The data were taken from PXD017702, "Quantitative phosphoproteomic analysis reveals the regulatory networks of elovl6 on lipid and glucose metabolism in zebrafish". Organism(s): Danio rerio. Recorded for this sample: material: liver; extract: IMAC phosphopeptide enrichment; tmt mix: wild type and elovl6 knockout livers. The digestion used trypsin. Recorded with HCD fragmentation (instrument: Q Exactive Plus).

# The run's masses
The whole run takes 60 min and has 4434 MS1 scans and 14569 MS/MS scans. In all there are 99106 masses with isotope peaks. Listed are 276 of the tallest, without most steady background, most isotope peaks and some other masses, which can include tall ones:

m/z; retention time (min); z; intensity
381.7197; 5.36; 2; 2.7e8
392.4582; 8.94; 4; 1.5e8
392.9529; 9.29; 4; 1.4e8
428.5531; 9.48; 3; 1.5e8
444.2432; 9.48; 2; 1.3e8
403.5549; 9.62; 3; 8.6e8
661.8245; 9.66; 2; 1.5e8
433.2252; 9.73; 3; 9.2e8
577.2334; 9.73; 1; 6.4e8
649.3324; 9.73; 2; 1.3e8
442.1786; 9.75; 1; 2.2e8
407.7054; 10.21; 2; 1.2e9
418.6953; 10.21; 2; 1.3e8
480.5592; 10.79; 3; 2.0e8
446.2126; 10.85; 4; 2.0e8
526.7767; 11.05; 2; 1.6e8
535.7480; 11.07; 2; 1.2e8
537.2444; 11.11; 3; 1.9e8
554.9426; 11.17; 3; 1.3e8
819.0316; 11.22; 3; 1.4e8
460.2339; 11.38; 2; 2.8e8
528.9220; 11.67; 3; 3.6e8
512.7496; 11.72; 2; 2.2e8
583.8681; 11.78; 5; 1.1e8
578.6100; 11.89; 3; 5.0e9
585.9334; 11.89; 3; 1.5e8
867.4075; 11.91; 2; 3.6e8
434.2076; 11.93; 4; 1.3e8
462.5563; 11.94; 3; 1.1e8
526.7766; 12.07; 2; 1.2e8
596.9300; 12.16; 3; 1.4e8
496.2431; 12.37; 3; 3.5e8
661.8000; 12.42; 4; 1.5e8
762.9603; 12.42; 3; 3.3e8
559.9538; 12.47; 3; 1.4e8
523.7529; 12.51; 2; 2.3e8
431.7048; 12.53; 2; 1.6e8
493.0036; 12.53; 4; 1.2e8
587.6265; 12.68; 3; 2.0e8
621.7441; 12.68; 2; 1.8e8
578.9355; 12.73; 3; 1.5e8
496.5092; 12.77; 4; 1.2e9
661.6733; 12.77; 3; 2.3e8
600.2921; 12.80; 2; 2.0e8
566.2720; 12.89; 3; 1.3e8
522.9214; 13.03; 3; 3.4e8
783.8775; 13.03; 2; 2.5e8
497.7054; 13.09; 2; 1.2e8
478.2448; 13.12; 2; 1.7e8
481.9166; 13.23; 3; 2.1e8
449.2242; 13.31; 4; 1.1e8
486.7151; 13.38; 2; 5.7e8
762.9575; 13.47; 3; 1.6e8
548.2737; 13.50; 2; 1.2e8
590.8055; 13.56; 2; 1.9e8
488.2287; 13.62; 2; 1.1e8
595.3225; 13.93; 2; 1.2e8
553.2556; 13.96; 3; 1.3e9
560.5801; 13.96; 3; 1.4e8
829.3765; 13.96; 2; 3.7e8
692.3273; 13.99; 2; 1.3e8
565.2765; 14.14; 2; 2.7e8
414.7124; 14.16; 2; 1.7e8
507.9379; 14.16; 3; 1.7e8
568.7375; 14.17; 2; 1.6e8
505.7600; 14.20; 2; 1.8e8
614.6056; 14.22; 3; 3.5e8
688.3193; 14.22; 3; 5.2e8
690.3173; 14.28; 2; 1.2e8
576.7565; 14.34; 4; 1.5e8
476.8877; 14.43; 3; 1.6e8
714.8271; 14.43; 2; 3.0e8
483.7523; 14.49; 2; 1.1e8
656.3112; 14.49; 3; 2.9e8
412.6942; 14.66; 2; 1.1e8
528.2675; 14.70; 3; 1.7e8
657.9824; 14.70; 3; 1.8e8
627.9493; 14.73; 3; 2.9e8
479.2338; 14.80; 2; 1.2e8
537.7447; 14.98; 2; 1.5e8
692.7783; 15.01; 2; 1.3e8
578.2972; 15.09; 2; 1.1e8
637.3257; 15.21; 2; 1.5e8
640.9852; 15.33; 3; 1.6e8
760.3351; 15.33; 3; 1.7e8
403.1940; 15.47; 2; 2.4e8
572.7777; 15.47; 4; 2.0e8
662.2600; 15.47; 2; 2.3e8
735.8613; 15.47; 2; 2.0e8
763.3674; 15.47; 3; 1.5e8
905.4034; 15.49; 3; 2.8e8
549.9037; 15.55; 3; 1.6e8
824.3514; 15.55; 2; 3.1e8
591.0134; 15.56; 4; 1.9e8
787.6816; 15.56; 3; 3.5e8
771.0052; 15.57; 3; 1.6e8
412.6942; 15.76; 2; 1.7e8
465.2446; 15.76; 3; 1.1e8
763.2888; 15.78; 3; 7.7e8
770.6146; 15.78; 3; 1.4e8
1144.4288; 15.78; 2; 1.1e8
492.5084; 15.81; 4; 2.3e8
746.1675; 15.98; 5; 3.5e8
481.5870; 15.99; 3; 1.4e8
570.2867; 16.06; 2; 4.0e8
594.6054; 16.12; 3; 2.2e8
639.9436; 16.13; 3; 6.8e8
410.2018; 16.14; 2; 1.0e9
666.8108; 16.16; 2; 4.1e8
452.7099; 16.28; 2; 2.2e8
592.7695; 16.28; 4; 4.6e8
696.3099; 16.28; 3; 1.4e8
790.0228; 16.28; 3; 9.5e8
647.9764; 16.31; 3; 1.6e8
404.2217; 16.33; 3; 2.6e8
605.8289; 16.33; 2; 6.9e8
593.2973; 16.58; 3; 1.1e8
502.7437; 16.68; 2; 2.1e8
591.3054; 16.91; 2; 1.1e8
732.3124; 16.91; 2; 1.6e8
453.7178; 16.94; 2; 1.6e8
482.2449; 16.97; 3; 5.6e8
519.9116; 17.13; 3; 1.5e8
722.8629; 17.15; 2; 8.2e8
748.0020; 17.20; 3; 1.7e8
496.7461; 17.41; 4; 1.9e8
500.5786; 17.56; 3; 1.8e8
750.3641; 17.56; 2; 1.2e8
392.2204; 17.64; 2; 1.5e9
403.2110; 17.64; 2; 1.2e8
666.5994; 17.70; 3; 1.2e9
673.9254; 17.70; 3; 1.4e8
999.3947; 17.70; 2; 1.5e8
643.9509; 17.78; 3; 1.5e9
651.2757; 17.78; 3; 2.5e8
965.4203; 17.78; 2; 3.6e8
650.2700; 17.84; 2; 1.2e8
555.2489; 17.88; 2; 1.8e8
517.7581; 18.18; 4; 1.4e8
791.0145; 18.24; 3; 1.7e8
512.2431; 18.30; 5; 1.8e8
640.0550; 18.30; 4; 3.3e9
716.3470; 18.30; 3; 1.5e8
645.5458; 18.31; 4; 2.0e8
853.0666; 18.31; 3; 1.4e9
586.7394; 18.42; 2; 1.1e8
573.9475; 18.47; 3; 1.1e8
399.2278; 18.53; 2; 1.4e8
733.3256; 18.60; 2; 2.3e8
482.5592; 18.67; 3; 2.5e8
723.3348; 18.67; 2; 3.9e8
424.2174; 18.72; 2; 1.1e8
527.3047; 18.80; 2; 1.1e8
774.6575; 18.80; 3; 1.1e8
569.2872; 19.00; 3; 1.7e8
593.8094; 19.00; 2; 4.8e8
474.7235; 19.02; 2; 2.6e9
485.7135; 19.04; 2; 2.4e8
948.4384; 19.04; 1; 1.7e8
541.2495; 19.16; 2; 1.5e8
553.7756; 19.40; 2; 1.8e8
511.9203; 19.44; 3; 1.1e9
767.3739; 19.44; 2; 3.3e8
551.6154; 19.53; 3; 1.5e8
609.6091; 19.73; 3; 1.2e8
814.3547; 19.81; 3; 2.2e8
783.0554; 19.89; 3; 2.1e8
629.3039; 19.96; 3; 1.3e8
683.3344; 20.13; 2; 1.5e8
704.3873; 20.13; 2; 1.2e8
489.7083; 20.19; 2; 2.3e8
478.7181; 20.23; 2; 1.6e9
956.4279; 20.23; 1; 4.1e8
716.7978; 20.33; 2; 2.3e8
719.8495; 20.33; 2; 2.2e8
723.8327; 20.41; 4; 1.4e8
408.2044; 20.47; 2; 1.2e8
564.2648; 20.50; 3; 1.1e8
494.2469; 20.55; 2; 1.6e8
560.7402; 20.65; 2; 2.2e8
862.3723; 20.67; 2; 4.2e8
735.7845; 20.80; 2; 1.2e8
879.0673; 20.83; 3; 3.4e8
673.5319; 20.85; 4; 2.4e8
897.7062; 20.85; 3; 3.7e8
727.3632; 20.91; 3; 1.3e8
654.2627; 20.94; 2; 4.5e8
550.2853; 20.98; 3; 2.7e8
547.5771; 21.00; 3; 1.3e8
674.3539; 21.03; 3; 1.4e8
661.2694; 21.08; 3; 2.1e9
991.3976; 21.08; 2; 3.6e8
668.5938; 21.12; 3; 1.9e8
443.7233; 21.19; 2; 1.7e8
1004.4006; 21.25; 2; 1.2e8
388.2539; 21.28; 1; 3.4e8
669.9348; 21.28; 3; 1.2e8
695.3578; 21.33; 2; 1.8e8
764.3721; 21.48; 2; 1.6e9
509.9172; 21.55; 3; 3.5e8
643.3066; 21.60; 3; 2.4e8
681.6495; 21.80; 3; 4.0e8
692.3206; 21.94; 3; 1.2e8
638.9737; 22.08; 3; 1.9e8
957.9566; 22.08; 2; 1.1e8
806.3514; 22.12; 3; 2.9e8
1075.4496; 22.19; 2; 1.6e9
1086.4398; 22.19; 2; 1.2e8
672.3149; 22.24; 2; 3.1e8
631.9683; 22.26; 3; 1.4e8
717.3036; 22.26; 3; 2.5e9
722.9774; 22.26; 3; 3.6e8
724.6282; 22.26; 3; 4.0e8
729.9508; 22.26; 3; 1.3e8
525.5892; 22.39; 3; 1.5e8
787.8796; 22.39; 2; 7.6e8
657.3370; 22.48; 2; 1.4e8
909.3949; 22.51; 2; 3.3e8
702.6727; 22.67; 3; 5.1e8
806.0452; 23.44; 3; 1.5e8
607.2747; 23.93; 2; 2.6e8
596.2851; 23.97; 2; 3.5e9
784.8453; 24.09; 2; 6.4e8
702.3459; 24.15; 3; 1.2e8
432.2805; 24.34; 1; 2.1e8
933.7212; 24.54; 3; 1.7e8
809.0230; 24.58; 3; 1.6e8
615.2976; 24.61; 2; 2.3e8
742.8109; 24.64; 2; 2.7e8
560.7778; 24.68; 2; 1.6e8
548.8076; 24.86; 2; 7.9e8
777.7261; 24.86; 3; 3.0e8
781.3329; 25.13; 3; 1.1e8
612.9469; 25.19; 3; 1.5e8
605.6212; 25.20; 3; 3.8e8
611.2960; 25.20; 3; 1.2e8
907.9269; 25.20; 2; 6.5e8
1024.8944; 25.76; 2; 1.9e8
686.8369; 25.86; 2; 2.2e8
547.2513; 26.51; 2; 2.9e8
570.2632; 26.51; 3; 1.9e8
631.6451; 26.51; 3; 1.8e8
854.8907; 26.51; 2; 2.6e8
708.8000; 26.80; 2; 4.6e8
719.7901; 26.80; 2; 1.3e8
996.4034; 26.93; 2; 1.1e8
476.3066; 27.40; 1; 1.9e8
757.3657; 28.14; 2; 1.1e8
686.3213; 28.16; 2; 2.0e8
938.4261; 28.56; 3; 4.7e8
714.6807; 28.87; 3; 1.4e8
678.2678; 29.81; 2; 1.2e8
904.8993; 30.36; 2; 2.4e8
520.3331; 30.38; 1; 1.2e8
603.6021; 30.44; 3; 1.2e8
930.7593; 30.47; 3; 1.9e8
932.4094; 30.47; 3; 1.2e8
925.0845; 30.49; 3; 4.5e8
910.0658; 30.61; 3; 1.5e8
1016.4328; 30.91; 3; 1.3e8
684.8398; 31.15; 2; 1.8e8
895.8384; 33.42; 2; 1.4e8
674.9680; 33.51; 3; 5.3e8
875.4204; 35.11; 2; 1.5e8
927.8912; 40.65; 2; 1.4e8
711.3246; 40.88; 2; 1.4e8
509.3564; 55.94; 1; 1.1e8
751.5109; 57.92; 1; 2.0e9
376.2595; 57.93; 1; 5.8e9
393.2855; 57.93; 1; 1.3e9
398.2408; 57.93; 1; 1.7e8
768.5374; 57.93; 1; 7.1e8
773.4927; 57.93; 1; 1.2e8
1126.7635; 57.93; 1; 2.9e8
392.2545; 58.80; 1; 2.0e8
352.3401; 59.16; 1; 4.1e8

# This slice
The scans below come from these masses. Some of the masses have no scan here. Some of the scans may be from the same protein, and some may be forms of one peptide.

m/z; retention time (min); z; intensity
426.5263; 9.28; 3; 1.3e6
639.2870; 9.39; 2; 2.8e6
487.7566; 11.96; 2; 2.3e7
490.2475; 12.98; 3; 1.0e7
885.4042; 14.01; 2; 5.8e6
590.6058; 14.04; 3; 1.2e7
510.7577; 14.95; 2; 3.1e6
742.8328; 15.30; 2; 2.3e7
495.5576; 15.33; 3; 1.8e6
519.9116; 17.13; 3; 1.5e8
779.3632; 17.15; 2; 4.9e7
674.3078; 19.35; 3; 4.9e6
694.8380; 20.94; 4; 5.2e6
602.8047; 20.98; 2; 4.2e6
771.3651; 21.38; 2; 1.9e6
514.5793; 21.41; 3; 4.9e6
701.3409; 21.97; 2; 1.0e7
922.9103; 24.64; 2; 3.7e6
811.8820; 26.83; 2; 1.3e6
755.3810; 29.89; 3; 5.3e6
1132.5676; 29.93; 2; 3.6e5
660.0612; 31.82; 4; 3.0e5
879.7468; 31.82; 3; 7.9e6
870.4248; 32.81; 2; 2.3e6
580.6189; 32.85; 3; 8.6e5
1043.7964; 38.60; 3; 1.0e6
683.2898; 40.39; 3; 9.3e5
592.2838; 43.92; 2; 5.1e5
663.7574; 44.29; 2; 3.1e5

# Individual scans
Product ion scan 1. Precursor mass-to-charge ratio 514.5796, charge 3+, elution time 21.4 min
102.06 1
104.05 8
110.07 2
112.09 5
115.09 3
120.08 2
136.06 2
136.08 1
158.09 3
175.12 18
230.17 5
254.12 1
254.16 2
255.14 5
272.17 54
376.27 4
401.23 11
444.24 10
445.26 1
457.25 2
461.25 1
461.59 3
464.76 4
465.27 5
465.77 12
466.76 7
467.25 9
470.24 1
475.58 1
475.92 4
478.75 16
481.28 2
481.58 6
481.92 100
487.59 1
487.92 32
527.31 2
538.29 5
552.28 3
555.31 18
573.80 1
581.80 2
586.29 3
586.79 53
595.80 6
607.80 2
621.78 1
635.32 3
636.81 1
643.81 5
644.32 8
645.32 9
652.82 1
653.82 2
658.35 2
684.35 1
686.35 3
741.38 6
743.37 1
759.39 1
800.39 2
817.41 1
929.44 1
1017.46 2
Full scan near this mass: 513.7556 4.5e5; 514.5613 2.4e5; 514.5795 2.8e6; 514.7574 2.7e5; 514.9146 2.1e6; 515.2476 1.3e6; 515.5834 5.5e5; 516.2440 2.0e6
Candidates, best first: {"[TMT6plex]-GGGPGMGGRFS[Phospho]PR": "99%"}
Peaks accounted for: immonium M 104.05, immonium R-NH3 112.09, immonium F 120.08, y(1)-NH3 158.09, y(1) 175.12, intact tag 230.17, y(2)-H2O 254.16, y(2)-NH3 255.14, y(2) 272.17, b(3) 401.23, b(9)++ 478.75, precursor-H3PO4+++ 481.92, a(5) 527.31, b(10)++ 552.28, b(5) 555.31, b(11)-H3PO4++ 586.79, b(12)-H3PO4++ 635.32, a(6) 658.35, b(6) 686.35, b(7) 743.37, b(8) 800.39

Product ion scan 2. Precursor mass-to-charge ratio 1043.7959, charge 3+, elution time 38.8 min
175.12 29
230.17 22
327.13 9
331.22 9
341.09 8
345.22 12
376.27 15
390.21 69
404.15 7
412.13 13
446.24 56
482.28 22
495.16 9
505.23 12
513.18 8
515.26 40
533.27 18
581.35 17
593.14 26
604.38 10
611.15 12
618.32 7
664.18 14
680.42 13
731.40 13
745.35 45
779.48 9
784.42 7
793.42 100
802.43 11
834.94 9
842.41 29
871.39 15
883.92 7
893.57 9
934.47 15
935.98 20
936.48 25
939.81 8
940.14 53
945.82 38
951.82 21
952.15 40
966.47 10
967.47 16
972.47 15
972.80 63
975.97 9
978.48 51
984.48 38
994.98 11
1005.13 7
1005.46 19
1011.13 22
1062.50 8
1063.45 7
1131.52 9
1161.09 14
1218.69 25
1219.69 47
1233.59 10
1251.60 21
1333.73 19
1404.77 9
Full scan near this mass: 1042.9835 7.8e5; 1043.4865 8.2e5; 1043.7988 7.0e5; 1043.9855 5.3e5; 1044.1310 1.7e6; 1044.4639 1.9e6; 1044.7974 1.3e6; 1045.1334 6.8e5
Candidates, best first: {"[TMT6plex]-TDSPNGS[Phospho]LPST[Phospho]PK[TMT6plex]S[Phospho]DSELLDSQR": "40%", "[TMT6plex]-TDS[Phospho]PNGS[Phospho]LPSTPK[TMT6plex]S[Phospho]DSELLDSQR": "20%", "[TMT6plex]-TDS[Phospho]PNGSLPST[Phospho]PK[TMT6plex]S[Phospho]DSELLDSQR": "10%", "[TMT6plex]-TDSPNGS[Phospho]LPST[Phospho]PK[TMT6plex]SDS[Phospho]ELLDSQR": "5%"}
Localization is not certain.
Peaks accounted for, assuming the first: y(1) 175.12, intact tag 230.17, b(1) 331.22, y(3) 390.21, b(2) 446.24, y(4) 505.23, b(3)-H2O 515.26, b(3) 533.27, y(5) 618.32, y(6) 731.40, y(12)-H3PO4++ 793.42, y(12)++ 842.41, y(13)-H3PO4++ 883.92, y(15)-H3PO4++ 975.97, precursor-H3PO4+++ 1011.13, y(9) 1062.50, b(8)-H2O 1063.45, y(10)-H3PO4 1131.52

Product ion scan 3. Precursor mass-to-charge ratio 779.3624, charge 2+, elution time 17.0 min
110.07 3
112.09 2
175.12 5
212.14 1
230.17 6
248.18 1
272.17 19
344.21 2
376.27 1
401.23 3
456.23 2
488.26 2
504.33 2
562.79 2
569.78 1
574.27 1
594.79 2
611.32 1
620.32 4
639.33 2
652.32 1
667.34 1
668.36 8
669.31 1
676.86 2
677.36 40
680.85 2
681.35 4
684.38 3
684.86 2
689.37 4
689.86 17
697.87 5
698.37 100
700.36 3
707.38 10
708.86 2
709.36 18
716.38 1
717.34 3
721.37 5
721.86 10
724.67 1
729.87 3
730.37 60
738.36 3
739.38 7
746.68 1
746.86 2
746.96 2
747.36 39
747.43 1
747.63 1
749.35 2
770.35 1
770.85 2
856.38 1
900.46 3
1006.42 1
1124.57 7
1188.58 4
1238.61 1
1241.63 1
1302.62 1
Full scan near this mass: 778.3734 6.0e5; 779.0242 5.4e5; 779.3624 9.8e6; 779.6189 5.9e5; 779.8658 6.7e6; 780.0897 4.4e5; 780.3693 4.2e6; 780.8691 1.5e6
Compared with scan 1, this peptide measures about 15.99 Da heavier. Shared peaks include scan 1's b(3), y(1) and y(2).
Candidates, best first: {"[TMT6plex]-GGGPGM[Oxidation]GGRFS[Phospho]PR": "99%"}
Peaks accounted for: immonium R-NH3 112.09, y(1) 175.12, intact tag 230.17, y(2) 272.17, b(2) 344.21, b(3) 401.23, y(4)-H3PO4 488.26, b(11)-H3PO4++ 594.79, precursor-H3PO4++ 730.37, precursor-CH4SO++ 747.36, precursor-H2O++ 770.35, precursor-NH3++ 770.85, y(7) 856.38, b(11)-H3PO4 1188.58

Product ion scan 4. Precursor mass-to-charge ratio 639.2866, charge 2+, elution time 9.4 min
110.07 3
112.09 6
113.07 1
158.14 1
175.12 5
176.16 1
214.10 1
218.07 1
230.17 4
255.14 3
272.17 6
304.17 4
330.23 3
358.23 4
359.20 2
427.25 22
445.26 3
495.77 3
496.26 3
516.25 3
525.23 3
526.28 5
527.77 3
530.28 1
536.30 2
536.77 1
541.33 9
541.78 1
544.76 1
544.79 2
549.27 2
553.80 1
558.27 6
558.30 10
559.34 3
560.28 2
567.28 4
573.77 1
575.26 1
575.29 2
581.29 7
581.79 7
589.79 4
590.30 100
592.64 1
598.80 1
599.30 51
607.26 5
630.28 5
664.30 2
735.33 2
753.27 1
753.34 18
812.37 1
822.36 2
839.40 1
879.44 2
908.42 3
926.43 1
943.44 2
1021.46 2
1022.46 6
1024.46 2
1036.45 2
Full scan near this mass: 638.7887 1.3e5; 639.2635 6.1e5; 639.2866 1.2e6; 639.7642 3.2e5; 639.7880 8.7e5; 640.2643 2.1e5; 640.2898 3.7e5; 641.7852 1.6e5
Candidates, best first: {"[TMT6plex]-QS[Phospho]PC[Carbamidomethyl]HSPR": "99%"}
Peaks accounted for: immonium H 110.07, immonium R-NH3 112.09, y(1) 175.12, intact tag 230.17, y(2)-NH3 255.14, y(2) 272.17, a(1) 330.23, b(1) 358.23, y(3) 359.20, b(2)-H3PO4 427.25, y(4) 496.26, b(2) 525.23, precursor-H3PO4++ 590.30, precursor-H2O++ 630.28, y(6)-H2O 735.33, y(6) 753.34, y(7)-H3PO4 822.36, b(6)-H3PO4 908.42

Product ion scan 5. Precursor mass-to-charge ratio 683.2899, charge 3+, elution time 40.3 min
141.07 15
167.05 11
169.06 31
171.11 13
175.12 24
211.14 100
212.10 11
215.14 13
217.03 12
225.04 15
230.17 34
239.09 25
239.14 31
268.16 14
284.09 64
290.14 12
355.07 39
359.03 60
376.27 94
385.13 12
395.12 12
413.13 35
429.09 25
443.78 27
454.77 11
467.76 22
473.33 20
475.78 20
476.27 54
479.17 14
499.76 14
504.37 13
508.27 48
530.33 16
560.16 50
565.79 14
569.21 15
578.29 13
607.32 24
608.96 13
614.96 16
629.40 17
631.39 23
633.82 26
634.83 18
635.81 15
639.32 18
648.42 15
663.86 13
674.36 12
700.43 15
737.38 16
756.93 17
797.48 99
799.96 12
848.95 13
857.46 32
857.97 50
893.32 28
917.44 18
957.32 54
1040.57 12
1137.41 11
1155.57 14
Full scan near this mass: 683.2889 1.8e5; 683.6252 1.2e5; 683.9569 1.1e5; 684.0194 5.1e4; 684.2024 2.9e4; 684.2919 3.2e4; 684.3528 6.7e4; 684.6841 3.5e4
Candidates, best first: not identified

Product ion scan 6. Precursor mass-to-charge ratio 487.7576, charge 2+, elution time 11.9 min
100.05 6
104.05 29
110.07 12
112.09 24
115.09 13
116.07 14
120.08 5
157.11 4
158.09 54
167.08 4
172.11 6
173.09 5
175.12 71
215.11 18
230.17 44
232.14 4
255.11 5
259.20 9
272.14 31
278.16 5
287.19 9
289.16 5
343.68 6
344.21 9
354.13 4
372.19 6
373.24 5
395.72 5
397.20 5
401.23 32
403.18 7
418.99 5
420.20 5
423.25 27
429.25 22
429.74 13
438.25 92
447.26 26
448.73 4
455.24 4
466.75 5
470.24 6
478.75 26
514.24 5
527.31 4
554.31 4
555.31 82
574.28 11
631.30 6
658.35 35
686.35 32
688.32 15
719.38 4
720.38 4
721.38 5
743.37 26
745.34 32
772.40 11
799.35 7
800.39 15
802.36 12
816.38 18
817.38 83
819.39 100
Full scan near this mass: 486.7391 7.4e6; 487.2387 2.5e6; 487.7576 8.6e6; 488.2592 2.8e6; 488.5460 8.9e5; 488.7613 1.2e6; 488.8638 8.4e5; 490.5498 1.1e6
Relative to scan 1, the neutral mass is about 567.22 Da lighter. Recurring here: scan 1's b(3), b(5), b(6), b(7), b(8) and y(1).
Candidates, best first: {"[TMT6plex]-GGGPGMGGR": "80%"}
Peaks accounted for: immonium M 104.05, immonium R-NH3 112.09, y(1)-H2O 157.11, y(1)-NH3 158.09, y(1) 175.12, y(2)-NH3 215.11, intact tag 230.17, y(2) 232.14, a(1) 259.20, y(3)-NH3 272.14, b(1) 287.19, y(3) 289.16, b(2) 344.21, a(3) 373.24, b(3) 401.23, y(4)-NH3 403.18, y(4) 420.20, precursor-H2O++ 478.75, a(5) 527.31, b(5) 555.31, y(6) 574.28, y(7) 631.30, a(6) 658.35, b(6) 686.35, y(8) 688.32, b(7) 743.37, a(8) 772.40, b(8) 800.39

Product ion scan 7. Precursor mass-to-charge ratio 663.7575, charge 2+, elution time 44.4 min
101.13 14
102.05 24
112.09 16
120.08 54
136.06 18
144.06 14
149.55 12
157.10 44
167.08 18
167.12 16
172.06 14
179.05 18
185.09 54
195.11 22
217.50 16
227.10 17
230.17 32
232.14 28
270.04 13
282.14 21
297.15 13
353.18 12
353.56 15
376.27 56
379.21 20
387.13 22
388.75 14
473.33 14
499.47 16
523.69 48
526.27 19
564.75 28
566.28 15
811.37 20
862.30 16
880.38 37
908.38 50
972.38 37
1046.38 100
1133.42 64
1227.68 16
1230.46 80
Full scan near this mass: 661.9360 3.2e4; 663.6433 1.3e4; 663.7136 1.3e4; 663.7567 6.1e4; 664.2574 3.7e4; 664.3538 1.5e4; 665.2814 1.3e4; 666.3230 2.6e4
Candidates, best first: unassigned

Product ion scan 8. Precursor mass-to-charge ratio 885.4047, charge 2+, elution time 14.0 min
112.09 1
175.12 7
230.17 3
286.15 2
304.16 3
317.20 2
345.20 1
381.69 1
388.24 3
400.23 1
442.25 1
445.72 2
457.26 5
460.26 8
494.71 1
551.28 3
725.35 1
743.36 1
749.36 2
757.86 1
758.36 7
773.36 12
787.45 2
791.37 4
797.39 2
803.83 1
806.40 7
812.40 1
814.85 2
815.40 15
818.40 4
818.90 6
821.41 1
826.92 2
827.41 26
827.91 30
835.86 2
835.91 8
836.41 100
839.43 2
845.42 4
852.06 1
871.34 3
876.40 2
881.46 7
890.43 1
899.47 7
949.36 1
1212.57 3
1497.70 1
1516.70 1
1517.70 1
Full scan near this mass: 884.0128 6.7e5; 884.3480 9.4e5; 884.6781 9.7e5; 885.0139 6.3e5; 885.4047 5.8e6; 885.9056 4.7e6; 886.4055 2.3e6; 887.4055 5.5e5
Candidates, best first: {"[TMT6plex]-SAS[Phospho]GSGDAGPVDRER": "75%", "[TMT6plex]-SASGS[Phospho]GDAGPVDRER": "20%"}
Localization is not certain.
Peaks accounted for, assuming the first: immonium R-NH3 112.09, y(1) 175.12, intact tag 230.17, y(2)-H2O 286.15, y(2) 304.16, b(1) 317.20, b(2) 388.24, y(3)-H2O 442.25, b(3)-H3PO4 457.26, y(3) 460.26, b(14)-H3PO4++ 749.36, b(7)-H3PO4 773.36, precursor-H3PO4++ 836.41, b(7) 871.34, precursor-H2O++ 876.40, y(8)-H2O 881.46, y(8) 899.47, b(12)-H3PO4 1212.57, b(14)-H3PO4 1497.70

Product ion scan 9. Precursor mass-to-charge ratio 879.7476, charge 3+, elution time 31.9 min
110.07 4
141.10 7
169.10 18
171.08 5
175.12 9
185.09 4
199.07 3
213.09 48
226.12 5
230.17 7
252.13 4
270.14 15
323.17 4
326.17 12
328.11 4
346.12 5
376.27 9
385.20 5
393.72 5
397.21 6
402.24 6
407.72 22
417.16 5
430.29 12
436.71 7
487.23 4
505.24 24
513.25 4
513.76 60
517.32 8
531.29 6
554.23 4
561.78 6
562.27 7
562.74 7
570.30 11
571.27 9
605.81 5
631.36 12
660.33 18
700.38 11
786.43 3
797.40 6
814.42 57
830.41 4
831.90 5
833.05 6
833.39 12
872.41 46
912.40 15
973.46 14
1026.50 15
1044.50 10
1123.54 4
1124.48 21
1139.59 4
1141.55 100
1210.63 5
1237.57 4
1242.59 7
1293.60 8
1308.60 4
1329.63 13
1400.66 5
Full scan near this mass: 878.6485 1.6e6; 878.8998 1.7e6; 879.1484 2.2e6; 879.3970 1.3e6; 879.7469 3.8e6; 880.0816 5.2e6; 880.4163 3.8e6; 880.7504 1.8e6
Candidates, best first: {"[TMT6plex]-SISNS[Phospho]NPDLASTPATPDEEVQR": "99%"}
Peaks accounted for: PA-CO internal 141.10, PA internal 169.10, y(1) 175.12, PD-CO internal 185.09, PD internal 213.09, intact tag 230.17, TPA-H2O internal 252.13, TPA internal 270.14, PDL internal 326.17, PDLA internal 397.21, y(3) 402.24, b(2) 430.29, y(7)++ 436.71, y(8)++ 487.23, b(3) 517.32, y(4) 531.29, y(10)-H2O++ 562.27, y(10)++ 571.27, b(4) 631.36, y(5) 660.33, b(5)-H3PO4 700.38, b(6)-H3PO4 814.42, y(7) 872.41, b(6) 912.40, y(8) 973.46, b(8)-H3PO4 1026.50, y(9) 1044.50, y(10)-H2O 1123.54, b(8) 1124.48, b(9)-H3PO4 1139.59, y(10) 1141.55, b(10)-H3PO4 1210.63, b(9) 1237.57, y(11) 1242.59, b(10) 1308.60, y(12) 1329.63, y(13) 1400.66

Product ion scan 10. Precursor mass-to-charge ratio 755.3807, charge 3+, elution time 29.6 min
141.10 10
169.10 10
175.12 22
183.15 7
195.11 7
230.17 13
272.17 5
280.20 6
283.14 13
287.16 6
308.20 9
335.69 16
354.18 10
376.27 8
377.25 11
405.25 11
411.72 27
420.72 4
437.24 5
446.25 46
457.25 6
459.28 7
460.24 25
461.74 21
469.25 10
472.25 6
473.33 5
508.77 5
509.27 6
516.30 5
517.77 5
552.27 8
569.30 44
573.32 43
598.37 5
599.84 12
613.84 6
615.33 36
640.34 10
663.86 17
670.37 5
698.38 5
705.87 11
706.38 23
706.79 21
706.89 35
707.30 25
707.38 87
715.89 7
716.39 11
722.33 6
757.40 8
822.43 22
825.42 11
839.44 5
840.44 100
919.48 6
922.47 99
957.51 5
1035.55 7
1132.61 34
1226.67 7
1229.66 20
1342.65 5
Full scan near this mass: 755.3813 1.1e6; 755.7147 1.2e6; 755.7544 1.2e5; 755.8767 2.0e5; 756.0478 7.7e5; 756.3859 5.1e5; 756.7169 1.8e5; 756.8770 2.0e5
Candidates, best first: {"[TMT6plex]-TQGGPST[Phospho]PPPLPANAPPAER": "95%", "[TMT6plex]-TQGGPS[Phospho]TPPPLPANAPPAER": "5%"}
Localization is not certain.
Peaks accounted for, assuming the first: PA-CO internal 141.10, PA internal 169.10, y(1) 175.12, PP internal 195.11, intact tag 230.17, PAN internal 283.14, PPL internal 308.20, PANA internal 354.18, PPPL internal 405.25, b(2) 459.28, y(9)++ 461.74, y(4) 472.25, y(10)-H2O++ 509.27, b(3) 516.30, y(5)-NH3 552.27, y(5) 569.30, b(4) 573.32, y(12)++ 615.33, y(6) 640.34, y(13)++ 663.86, b(5) 670.37, b(6) 757.40, y(8) 825.42, b(7)-H3PO4 840.44, y(9) 922.47, y(10) 1035.55, y(11) 1132.61, y(12) 1229.66, b(11) 1342.65

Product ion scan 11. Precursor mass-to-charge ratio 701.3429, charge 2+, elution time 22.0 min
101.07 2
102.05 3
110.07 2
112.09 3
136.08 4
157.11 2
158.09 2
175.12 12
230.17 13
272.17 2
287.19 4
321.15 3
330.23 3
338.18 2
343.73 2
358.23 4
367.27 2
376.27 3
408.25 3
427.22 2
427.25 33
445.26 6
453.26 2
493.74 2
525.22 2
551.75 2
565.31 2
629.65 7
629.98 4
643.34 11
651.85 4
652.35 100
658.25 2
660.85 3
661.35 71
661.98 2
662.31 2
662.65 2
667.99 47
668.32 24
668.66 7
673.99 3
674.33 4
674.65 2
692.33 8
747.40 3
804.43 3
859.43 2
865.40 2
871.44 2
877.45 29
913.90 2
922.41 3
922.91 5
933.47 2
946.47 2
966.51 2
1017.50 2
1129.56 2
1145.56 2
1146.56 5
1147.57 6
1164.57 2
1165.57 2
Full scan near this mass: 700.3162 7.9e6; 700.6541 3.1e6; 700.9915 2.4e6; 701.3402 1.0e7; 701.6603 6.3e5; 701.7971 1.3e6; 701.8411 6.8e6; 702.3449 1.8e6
Candidates, best first: {"[TMT6plex]-GAS[Phospho]PSQNLYR": "99%"}
Peaks accounted for: immonium Q 101.07, immonium R-NH3 112.09, immonium Y 136.08, y(1)-H2O 157.11, y(1)-NH3 158.09, y(1) 175.12, intact tag 230.17, b(1) 287.19, y(2)-NH3 321.15, a(2) 330.23, y(2) 338.18, b(2) 358.23, b(3)-H3PO4 427.25, b(3) 525.22, y(4) 565.31, precursor-H3PO4++ 652.35, precursor-H2O++ 692.33, y(7)-H2O 859.43, y(7) 877.45, y(8)-H3PO4 946.47, b(8)-H3PO4 966.51, y(9)-H3PO4 1017.50

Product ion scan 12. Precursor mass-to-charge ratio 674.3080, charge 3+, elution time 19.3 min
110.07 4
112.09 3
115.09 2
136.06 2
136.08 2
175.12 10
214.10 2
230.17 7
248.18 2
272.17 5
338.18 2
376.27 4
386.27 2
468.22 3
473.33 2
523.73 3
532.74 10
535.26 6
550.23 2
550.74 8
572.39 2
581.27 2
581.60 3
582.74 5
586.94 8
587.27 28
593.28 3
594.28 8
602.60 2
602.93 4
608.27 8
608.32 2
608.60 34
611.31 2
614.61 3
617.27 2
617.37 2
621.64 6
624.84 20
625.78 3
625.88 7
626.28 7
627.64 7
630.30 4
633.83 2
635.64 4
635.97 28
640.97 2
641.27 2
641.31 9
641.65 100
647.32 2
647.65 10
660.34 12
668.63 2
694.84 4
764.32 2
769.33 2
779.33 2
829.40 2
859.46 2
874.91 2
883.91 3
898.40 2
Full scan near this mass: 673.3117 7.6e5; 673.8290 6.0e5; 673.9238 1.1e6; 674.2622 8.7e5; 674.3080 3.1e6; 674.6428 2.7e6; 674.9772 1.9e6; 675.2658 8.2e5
Candidates, best first: {"[TMT6plex]-RQS[Phospho]FEEREDSLC[Carbamidomethyl]R": "99%"}
Peaks accounted for: immonium R-NH3 112.09, y(1) 175.12, intact tag 230.17, b(1) 386.27, y(7)++ 468.22, y(8)-H2O++ 523.73, y(8)++ 532.74, y(4) 535.26, precursor-H3PO4+++ 641.65, precursor-NH3+++ 668.63, b(9)-H3PO4++ 694.84, y(12)-H3PO4++ 769.33, y(6) 779.33, b(5)-H3PO4 859.46, b(12)-H3PO4++ 874.91

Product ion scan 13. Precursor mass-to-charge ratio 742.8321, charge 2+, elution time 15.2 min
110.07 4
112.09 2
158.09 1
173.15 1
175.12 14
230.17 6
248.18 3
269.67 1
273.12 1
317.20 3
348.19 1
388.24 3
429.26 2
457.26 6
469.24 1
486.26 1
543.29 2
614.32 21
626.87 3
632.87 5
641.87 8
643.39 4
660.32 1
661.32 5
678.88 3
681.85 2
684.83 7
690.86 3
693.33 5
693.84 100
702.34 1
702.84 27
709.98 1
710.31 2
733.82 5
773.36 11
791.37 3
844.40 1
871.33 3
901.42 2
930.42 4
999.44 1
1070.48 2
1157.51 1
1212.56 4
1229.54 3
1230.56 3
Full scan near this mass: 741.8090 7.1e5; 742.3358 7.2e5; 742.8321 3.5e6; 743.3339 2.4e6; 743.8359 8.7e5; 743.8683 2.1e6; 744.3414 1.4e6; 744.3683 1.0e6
Candidates, best first: {"[TMT6plex]-SAS[Phospho]GSGDAGPVDR": "98%"}
Peaks accounted for: immonium R-NH3 112.09, y(1)-NH3 158.09, y(1) 175.12, intact tag 230.17, y(2)-NH3 273.12, b(1) 317.20, b(2) 388.24, b(3)-H3PO4 457.26, y(4)-NH3 469.24, y(4) 486.26, y(5) 543.29, y(6) 614.32, precursor-H3PO4++ 693.84, precursor-H2O++ 733.82, b(7)-H3PO4 773.36, b(8)-H3PO4 844.40, b(7) 871.33, b(9)-H3PO4 901.42, y(10) 930.42, y(11)-H3PO4 999.44, y(12)-H3PO4 1070.48, b(12)-H3PO4 1212.56

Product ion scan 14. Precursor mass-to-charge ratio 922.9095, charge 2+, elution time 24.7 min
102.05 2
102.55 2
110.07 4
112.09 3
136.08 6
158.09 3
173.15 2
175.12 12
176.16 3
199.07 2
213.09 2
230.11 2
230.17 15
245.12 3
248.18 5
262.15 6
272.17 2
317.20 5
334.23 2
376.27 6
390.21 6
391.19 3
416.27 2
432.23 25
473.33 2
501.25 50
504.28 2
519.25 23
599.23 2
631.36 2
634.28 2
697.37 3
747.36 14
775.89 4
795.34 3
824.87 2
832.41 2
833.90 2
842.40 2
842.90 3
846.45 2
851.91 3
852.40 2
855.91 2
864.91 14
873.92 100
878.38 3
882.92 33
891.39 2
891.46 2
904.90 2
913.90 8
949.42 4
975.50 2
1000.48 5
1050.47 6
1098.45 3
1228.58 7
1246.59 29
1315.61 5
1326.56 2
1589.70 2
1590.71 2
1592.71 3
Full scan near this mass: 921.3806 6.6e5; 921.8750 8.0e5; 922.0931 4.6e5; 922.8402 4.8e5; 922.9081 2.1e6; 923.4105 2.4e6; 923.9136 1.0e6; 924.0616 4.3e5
Candidates, best first: {"[TMT6plex]-SDS[Phospho]PVTSDLDEQSR": "99%"}
Peaks accounted for: immonium E 102.05, immonium R-NH3 112.09, y(1)-NH3 158.09, y(1) 175.12, intact tag 230.17, y(2)-NH3 245.12, y(2) 262.15, b(1) 317.20, y(3) 390.21, b(2) 432.23, b(3)-H3PO4 501.25, y(4) 519.25, y(5) 634.28, b(5)-H3PO4 697.37, y(6) 747.36, b(5) 795.34, precursor-H3PO4++ 873.92, b(6)-H2O 878.38, precursor-H2O++ 913.90, y(8) 949.42, b(8)-H3PO4 1000.48, y(9) 1050.47, b(8) 1098.45, b(10)-H3PO4 1228.58, y(11) 1246.59, y(12)-H3PO4 1315.61, b(10) 1326.56

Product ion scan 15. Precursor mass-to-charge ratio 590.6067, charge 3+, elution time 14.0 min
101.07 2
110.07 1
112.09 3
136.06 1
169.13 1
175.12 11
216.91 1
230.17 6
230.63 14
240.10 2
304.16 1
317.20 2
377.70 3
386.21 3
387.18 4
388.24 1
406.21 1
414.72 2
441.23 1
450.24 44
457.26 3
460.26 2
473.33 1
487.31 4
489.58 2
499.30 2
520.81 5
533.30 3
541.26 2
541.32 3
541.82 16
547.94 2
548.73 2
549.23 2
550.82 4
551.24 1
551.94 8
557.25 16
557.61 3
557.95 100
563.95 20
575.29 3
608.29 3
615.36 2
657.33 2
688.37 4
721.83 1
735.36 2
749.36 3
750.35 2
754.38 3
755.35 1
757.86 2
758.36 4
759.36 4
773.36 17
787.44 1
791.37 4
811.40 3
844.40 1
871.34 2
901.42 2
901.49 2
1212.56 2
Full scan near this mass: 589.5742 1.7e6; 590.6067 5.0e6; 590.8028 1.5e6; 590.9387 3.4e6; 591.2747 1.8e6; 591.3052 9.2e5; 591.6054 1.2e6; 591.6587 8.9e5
Relative to scan 13, this peptide measures about 285.15 Da heavier. Recurring here: that scan's b(1), b(2), b(7) and y(1).
Candidates, best first: {"[TMT6plex]-SAS[Phospho]GSGDAGPVDRER": "95%"}
Peaks accounted for: immonium R-NH3 112.09, y(1) 175.12, intact tag 230.17, y(3)++ 230.63, y(2) 304.16, b(1) 317.20, y(6)-NH3++ 377.70, y(6)++ 386.21, b(2) 388.24, y(7)-NH3++ 406.21, y(7)++ 414.72, y(8)-H2O++ 441.23, y(8)++ 450.24, b(3)-H3PO4 457.26, y(3) 460.26, precursor-H3PO4+++ 557.95, y(4) 575.29, y(12)++ 608.29, y(5)-NH3 657.33, b(14)-H3PO4++ 749.36, y(6)-NH3 754.38, b(7)-H3PO4 773.36, y(7)-NH3 811.40, b(8)-H3PO4 844.40, b(7) 871.34, b(9)-H3PO4 901.42, b(12)-H3PO4 1212.56

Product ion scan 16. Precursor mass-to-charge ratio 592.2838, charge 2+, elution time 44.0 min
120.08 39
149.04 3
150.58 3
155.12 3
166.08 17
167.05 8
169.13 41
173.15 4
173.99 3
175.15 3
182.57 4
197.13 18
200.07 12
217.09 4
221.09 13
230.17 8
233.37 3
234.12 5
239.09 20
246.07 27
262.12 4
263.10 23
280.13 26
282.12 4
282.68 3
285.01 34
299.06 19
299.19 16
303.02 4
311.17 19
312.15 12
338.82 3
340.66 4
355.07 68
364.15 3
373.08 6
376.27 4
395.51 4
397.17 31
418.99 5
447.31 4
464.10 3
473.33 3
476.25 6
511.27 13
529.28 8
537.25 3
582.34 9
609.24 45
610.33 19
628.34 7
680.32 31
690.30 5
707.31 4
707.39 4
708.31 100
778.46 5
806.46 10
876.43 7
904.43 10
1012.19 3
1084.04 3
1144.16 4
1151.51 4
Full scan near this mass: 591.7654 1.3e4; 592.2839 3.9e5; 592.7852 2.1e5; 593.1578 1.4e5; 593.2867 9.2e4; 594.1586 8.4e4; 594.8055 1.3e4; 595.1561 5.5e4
Candidates, best first: {"[TMT6plex]-S[Phospho]PDVPVNF": "99%"}
Peaks accounted for: immonium F 120.08, y(1) 166.08, VP-CO internal 169.13, VP internal 197.13, intact tag 230.17, y(2)-H2O 262.12, y(2)-NH3 263.10, y(2) 280.13, PVN internal 311.17, PDV internal 312.15, b(1) 397.17, y(4) 476.25, b(3)-H3PO4 511.27, b(3) 609.24, b(4)-H3PO4 610.33, a(4) 680.32, b(4)-H2O 690.30, b(5)-H3PO4 707.39, b(4) 708.31, b(6)-H3PO4 806.46, a(6) 876.43, b(6) 904.43

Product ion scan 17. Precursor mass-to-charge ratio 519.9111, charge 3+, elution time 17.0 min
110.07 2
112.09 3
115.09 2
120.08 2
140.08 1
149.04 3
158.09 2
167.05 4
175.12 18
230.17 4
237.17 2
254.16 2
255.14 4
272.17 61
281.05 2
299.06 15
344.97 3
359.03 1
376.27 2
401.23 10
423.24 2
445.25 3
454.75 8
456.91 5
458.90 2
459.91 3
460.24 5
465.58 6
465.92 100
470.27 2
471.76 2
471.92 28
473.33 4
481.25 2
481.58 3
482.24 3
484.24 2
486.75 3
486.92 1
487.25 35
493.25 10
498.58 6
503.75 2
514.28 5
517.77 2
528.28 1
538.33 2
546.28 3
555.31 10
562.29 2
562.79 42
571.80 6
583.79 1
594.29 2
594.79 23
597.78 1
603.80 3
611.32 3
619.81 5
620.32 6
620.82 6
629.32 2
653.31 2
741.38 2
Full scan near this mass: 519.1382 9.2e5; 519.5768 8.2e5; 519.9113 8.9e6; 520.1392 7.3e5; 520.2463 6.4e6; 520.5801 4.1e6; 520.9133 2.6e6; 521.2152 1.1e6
Same neutral mass as scan 3, at another charge and at about the same time. Recurring here: scan 3's b(3), y(1) and y(2).
Candidates, best first: {"[TMT6plex]-GGGPGM[Oxidation]GGRFS[Phospho]PR": "90%"}
Peaks accounted for: immonium R-NH3 112.09, immonium F 120.08, y(1)-NH3 158.09, y(1) 175.12, intact tag 230.17, y(2)-H2O 254.16, y(2)-NH3 255.14, y(2) 272.17, b(3) 401.23, b(9)++ 486.75, precursor-H3PO4+++ 487.25, precursor-CH4SO+++ 498.58, b(5) 555.31, b(11)-H3PO4++ 594.79

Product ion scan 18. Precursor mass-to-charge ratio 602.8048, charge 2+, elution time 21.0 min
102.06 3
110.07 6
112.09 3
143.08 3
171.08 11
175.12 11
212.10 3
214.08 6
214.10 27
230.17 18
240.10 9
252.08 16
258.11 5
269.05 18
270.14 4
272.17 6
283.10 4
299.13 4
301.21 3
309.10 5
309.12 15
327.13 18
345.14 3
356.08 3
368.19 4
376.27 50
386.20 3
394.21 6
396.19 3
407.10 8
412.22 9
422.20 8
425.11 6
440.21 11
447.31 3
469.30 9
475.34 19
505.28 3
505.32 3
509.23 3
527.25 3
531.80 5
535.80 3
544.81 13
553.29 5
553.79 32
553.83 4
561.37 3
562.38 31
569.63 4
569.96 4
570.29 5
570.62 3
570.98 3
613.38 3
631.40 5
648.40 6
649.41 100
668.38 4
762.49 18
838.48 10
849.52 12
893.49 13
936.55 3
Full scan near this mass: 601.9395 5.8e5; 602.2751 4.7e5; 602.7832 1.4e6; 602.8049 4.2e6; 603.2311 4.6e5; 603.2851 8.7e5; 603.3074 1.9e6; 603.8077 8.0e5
Candidates, best first: unidentified

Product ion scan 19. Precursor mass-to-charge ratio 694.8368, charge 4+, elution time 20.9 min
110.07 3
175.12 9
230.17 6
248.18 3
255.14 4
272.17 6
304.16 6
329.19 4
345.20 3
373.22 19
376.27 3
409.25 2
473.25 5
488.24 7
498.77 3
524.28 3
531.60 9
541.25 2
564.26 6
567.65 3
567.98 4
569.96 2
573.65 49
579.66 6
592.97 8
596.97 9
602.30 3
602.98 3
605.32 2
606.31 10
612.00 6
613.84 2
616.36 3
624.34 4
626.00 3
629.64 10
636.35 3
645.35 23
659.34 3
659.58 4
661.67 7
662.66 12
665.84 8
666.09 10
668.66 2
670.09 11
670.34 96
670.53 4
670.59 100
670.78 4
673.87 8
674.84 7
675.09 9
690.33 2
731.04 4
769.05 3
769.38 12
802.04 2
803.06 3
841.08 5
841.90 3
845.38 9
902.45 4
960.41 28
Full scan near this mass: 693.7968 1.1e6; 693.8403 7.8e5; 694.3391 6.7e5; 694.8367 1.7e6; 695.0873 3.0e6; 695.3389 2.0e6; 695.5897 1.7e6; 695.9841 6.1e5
Candidates, best first: {"[TMT6plex]-QDEQDDPK[TMT6plex]RHS[Phospho]VSLDDTPR": "85%", "[TMT6plex]-QDEQDDPK[TMT6plex]RHSVS[Phospho]LDDTPR": "10%"}
Localization is not certain.
Peaks accounted for, assuming the first: immonium H 110.07, y(1) 175.12, intact tag 230.17, y(2)-NH3 255.14, y(2) 272.17, y(3) 373.22, b(2) 473.25, y(4) 488.24, b(9)+++ 524.28, b(10)+++ 569.96, b(3) 602.30, y(13)+++ 606.31, precursor-H3PO4++++ 670.34, precursor-H3PO4++++ M+1 670.59, precursor-H2O++++ 690.33, b(16)+++ 802.04, b(5) 845.38, y(8) 902.45, b(6) 960.41

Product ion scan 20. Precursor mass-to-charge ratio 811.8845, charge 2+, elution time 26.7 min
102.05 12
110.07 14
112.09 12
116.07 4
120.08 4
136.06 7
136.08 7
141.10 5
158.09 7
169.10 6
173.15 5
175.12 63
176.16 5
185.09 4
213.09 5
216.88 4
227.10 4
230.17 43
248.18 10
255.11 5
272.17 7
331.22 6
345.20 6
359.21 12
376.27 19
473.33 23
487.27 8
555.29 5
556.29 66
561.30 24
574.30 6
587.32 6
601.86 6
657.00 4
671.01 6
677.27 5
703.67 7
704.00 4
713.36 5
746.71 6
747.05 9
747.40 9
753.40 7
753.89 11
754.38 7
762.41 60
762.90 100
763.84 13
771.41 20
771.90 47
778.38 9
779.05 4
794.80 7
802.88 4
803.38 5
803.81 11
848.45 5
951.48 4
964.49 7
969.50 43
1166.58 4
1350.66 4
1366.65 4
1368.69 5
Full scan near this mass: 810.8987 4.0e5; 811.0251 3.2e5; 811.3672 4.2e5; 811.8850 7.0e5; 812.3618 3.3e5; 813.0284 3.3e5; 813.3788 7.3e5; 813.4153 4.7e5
Candidates, best first: {"[TMT6plex]-EQS[Phospho]PPVDSIADR": "90%"}
Peaks accounted for: immonium E 102.05, immonium R-NH3 112.09, y(1)-NH3 158.09, y(1) 175.12, intact tag 230.17, a(1) 331.22, b(1) 359.21, b(2) 487.27, b(3)-H3PO4 556.29, y(5) 561.30, precursor-H3PO4++ 762.90, precursor-H2O++ 802.88, precursor-H2O++ M+1 803.38, y(9)-H2O 951.48, b(7)-H3PO4 964.49, y(9) 969.50, y(11)-H3PO4 1166.58, b(11)-H3PO4 1350.66

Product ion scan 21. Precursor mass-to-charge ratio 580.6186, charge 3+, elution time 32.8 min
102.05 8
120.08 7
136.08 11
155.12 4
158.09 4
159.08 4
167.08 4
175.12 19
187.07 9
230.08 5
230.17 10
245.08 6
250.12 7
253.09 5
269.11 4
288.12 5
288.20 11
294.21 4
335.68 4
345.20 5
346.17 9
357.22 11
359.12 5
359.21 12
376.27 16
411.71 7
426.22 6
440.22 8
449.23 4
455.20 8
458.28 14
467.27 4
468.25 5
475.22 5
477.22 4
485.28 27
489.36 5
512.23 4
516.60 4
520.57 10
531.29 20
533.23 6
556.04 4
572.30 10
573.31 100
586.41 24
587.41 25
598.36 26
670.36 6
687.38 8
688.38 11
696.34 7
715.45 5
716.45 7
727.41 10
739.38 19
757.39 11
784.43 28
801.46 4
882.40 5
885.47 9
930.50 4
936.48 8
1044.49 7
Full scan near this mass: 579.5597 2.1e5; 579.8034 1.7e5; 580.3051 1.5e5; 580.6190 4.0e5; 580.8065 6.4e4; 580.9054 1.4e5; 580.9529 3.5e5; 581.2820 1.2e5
Candidates, best first: {"[TMT6plex]-EVDPSTGELQS[Phospho]LR": "99%"}
Peaks accounted for: immonium E 102.05, y(1)-NH3 158.09, TG internal 159.08, y(1) 175.12, GE internal 187.07, intact tag 230.17, TGE internal 288.12, y(2) 288.20, y(3)-H3PO4 357.22, b(1) 359.21, y(3) 455.20, b(2) 458.28, y(4)-H3PO4 485.28, b(3) 573.31, y(5)-H3PO4 598.36, b(4) 670.36, y(5) 696.34, y(6)-H3PO4 727.41, b(5)-H2O 739.38, b(5) 757.39, y(7)-H3PO4 784.43, y(7) 882.40, y(8)-H3PO4 885.47, b(8) 1044.49

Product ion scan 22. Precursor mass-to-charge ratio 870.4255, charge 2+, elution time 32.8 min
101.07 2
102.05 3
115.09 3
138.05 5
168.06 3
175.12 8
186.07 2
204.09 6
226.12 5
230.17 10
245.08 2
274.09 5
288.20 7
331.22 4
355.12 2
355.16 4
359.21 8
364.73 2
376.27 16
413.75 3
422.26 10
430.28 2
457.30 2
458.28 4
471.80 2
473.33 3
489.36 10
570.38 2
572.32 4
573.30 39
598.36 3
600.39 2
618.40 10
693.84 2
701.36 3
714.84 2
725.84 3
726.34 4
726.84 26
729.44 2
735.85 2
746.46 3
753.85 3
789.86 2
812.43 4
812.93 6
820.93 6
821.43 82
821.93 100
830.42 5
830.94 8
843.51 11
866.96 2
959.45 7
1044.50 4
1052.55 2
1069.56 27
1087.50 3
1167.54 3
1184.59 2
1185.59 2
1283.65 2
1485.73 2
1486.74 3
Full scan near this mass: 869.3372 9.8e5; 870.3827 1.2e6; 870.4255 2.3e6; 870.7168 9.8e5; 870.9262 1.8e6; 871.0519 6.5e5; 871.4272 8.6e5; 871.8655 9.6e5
Same neutral mass as scan 21, in a different charge state and at about the same time. The peaks in common include scan 21's b(1), b(2), b(3), b(8), y(1) and y(2).
Candidates, best first: {"[TMT6plex]-EVDPSTGELQS[Phospho]LR": "99%"}
Peaks accounted for: immonium Q 101.07, immonium E 102.05, y(1) 175.12, intact tag 230.17, y(2) 288.20, a(1) 331.22, b(1) 359.21, a(2) 430.28, b(2) 458.28, b(3) 573.30, y(5)-H3PO4 598.36, precursor-H3PO4++ 821.43, precursor-H3PO4++ M+1 821.93, b(8) 1044.50, y(10)-H3PO4 1069.56, y(10) 1167.54, y(11)-H3PO4 1184.59, y(11)-H3PO4 M+1 1185.59, y(12)-H3PO4 1283.65

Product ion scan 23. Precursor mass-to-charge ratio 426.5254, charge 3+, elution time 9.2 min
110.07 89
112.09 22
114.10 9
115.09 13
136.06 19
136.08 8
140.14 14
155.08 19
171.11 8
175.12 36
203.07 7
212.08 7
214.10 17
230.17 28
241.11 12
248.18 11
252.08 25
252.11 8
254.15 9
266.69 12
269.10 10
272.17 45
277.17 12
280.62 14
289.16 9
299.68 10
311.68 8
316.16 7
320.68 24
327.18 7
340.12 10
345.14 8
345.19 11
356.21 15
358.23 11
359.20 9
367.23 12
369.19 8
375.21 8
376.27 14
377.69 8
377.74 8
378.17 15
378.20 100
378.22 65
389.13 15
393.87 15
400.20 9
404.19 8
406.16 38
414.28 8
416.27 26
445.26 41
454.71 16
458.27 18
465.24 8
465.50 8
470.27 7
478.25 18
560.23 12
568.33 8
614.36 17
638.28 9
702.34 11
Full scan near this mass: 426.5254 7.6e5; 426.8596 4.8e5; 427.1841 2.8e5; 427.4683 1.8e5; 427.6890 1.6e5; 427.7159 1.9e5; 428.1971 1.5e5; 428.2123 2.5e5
The same neutral mass as scan 4, at another charge and at about the same time. A modification may sit on another residue here, which would move the fragments between the two sites. The peaks in common include that scan's b(1), y(1) and y(2).
Candidates, best first: {"[TMT6plex]-QSPC[Carbamidomethyl]HS[Phospho]PR": "98%"}
Peaks accounted for: immonium H 110.07, immonium R-NH3 112.09, y(1) 175.12, intact tag 230.17, y(2) 272.17, b(1) 358.23, precursor-H3PO4+++ 393.87, b(2) 445.26, b(6)-H3PO4++ 454.71, y(4)-H3PO4 478.25, y(5)-H3PO4 638.28, b(4) 702.34

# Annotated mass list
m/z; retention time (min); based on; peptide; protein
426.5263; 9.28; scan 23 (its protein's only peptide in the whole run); [TMT6plex]-QSPC[Carbamidomethyl]HS[Phospho]PR; nfatc3a (rests on one peptide)
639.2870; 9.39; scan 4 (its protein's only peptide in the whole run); [TMT6plex]-QS[Phospho]PC[Carbamidomethyl]HSPR; nfatc3a (rests on one peptide)
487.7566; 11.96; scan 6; [TMT6plex]-GGGPGMGGR (uncertain); srsf5a, if the peptide is right
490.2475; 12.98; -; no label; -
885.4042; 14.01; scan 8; [TMT6plex]-SAS[Phospho]GSGDAGPVDRER (site uncertain); psen2
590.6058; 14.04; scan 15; [TMT6plex]-SAS[Phospho]GSGDAGPVDRER; psen2
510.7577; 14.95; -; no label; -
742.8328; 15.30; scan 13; [TMT6plex]-SAS[Phospho]GSGDAGPVDR; psen2
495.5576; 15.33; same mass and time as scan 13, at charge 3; [TMT6plex]-SAS[Phospho]GSGDAGPVDR; psen2
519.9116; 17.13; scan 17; [TMT6plex]-GGGPGM[Oxidation]GGRFS[Phospho]PR; srsf5a
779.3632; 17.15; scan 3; [TMT6plex]-GGGPGM[Oxidation]GGRFS[Phospho]PR; srsf5a
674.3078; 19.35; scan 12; [TMT6plex]-RQS[Phospho]FEEREDSLC[Carbamidomethyl]R; mast4
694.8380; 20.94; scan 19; [TMT6plex]-QDEQDDPK[TMT6plex]RHS[Phospho]VSLDDTPR (site uncertain); dock6
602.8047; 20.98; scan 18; no label; -
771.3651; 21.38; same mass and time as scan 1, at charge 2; [TMT6plex]-GGGPGMGGRFS[Phospho]PR; srsf5a
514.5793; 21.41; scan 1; [TMT6plex]-GGGPGMGGRFS[Phospho]PR; srsf5a
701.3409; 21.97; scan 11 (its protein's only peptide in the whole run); [TMT6plex]-GAS[Phospho]PSQNLYR; kdm5bb (rests on one peptide)
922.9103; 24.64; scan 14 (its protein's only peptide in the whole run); [TMT6plex]-SDS[Phospho]PVTSDLDEQSR; kansl1b (rests on one peptide)
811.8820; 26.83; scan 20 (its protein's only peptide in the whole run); [TMT6plex]-EQS[Phospho]PPVDSIADR; Uncharacterized protein LOC798124 (A0AB13A8T9) (rests on one peptide)
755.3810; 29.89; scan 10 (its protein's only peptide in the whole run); [TMT6plex]-TQGGPST[Phospho]PPPLPANAPPAER (site uncertain); ash1l (rests on one peptide)
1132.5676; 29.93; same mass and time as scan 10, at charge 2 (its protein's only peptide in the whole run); [TMT6plex]-TQGGPST[Phospho]PPPLPANAPPAER (site uncertain); ash1l (rests on one peptide)
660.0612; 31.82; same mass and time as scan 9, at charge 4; [TMT6plex]-SISNS[Phospho]NPDLASTPATPDEEVQR; dock6
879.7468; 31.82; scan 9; [TMT6plex]-SISNS[Phospho]NPDLASTPATPDEEVQR; dock6
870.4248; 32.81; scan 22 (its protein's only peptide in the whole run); [TMT6plex]-EVDPSTGELQS[Phospho]LR; sqstm1 (rests on one peptide)
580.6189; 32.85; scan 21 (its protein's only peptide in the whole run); [TMT6plex]-EVDPSTGELQS[Phospho]LR; sqstm1 (rests on one peptide)
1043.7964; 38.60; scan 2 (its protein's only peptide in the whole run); [TMT6plex]-TDSPNGS[Phospho]LPST[Phospho]PK[TMT6plex]S[Phospho]DSELLDSQR (only a guess); lpin1a, if the peptide is right (rests on one peptide)
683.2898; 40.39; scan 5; no label; -
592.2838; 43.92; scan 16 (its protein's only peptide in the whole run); [TMT6plex]-S[Phospho]PDVPVNF; hmgb2b (rests on one peptide)
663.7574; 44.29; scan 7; no label; -

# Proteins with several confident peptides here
- Scans 8, 13 and 15: 2 peptides of Presenilin-2 (psen2, Q90ZE4). These scans cover residues 52-66 of its 441 residues.
- Scans 9 and 19: 2 peptides of Dedicator of cytokinesis protein 7 isoform X1 (dock6, A0AB32TJM6). These scans cover residues 166-184 and 884-905 of its 2114 residues.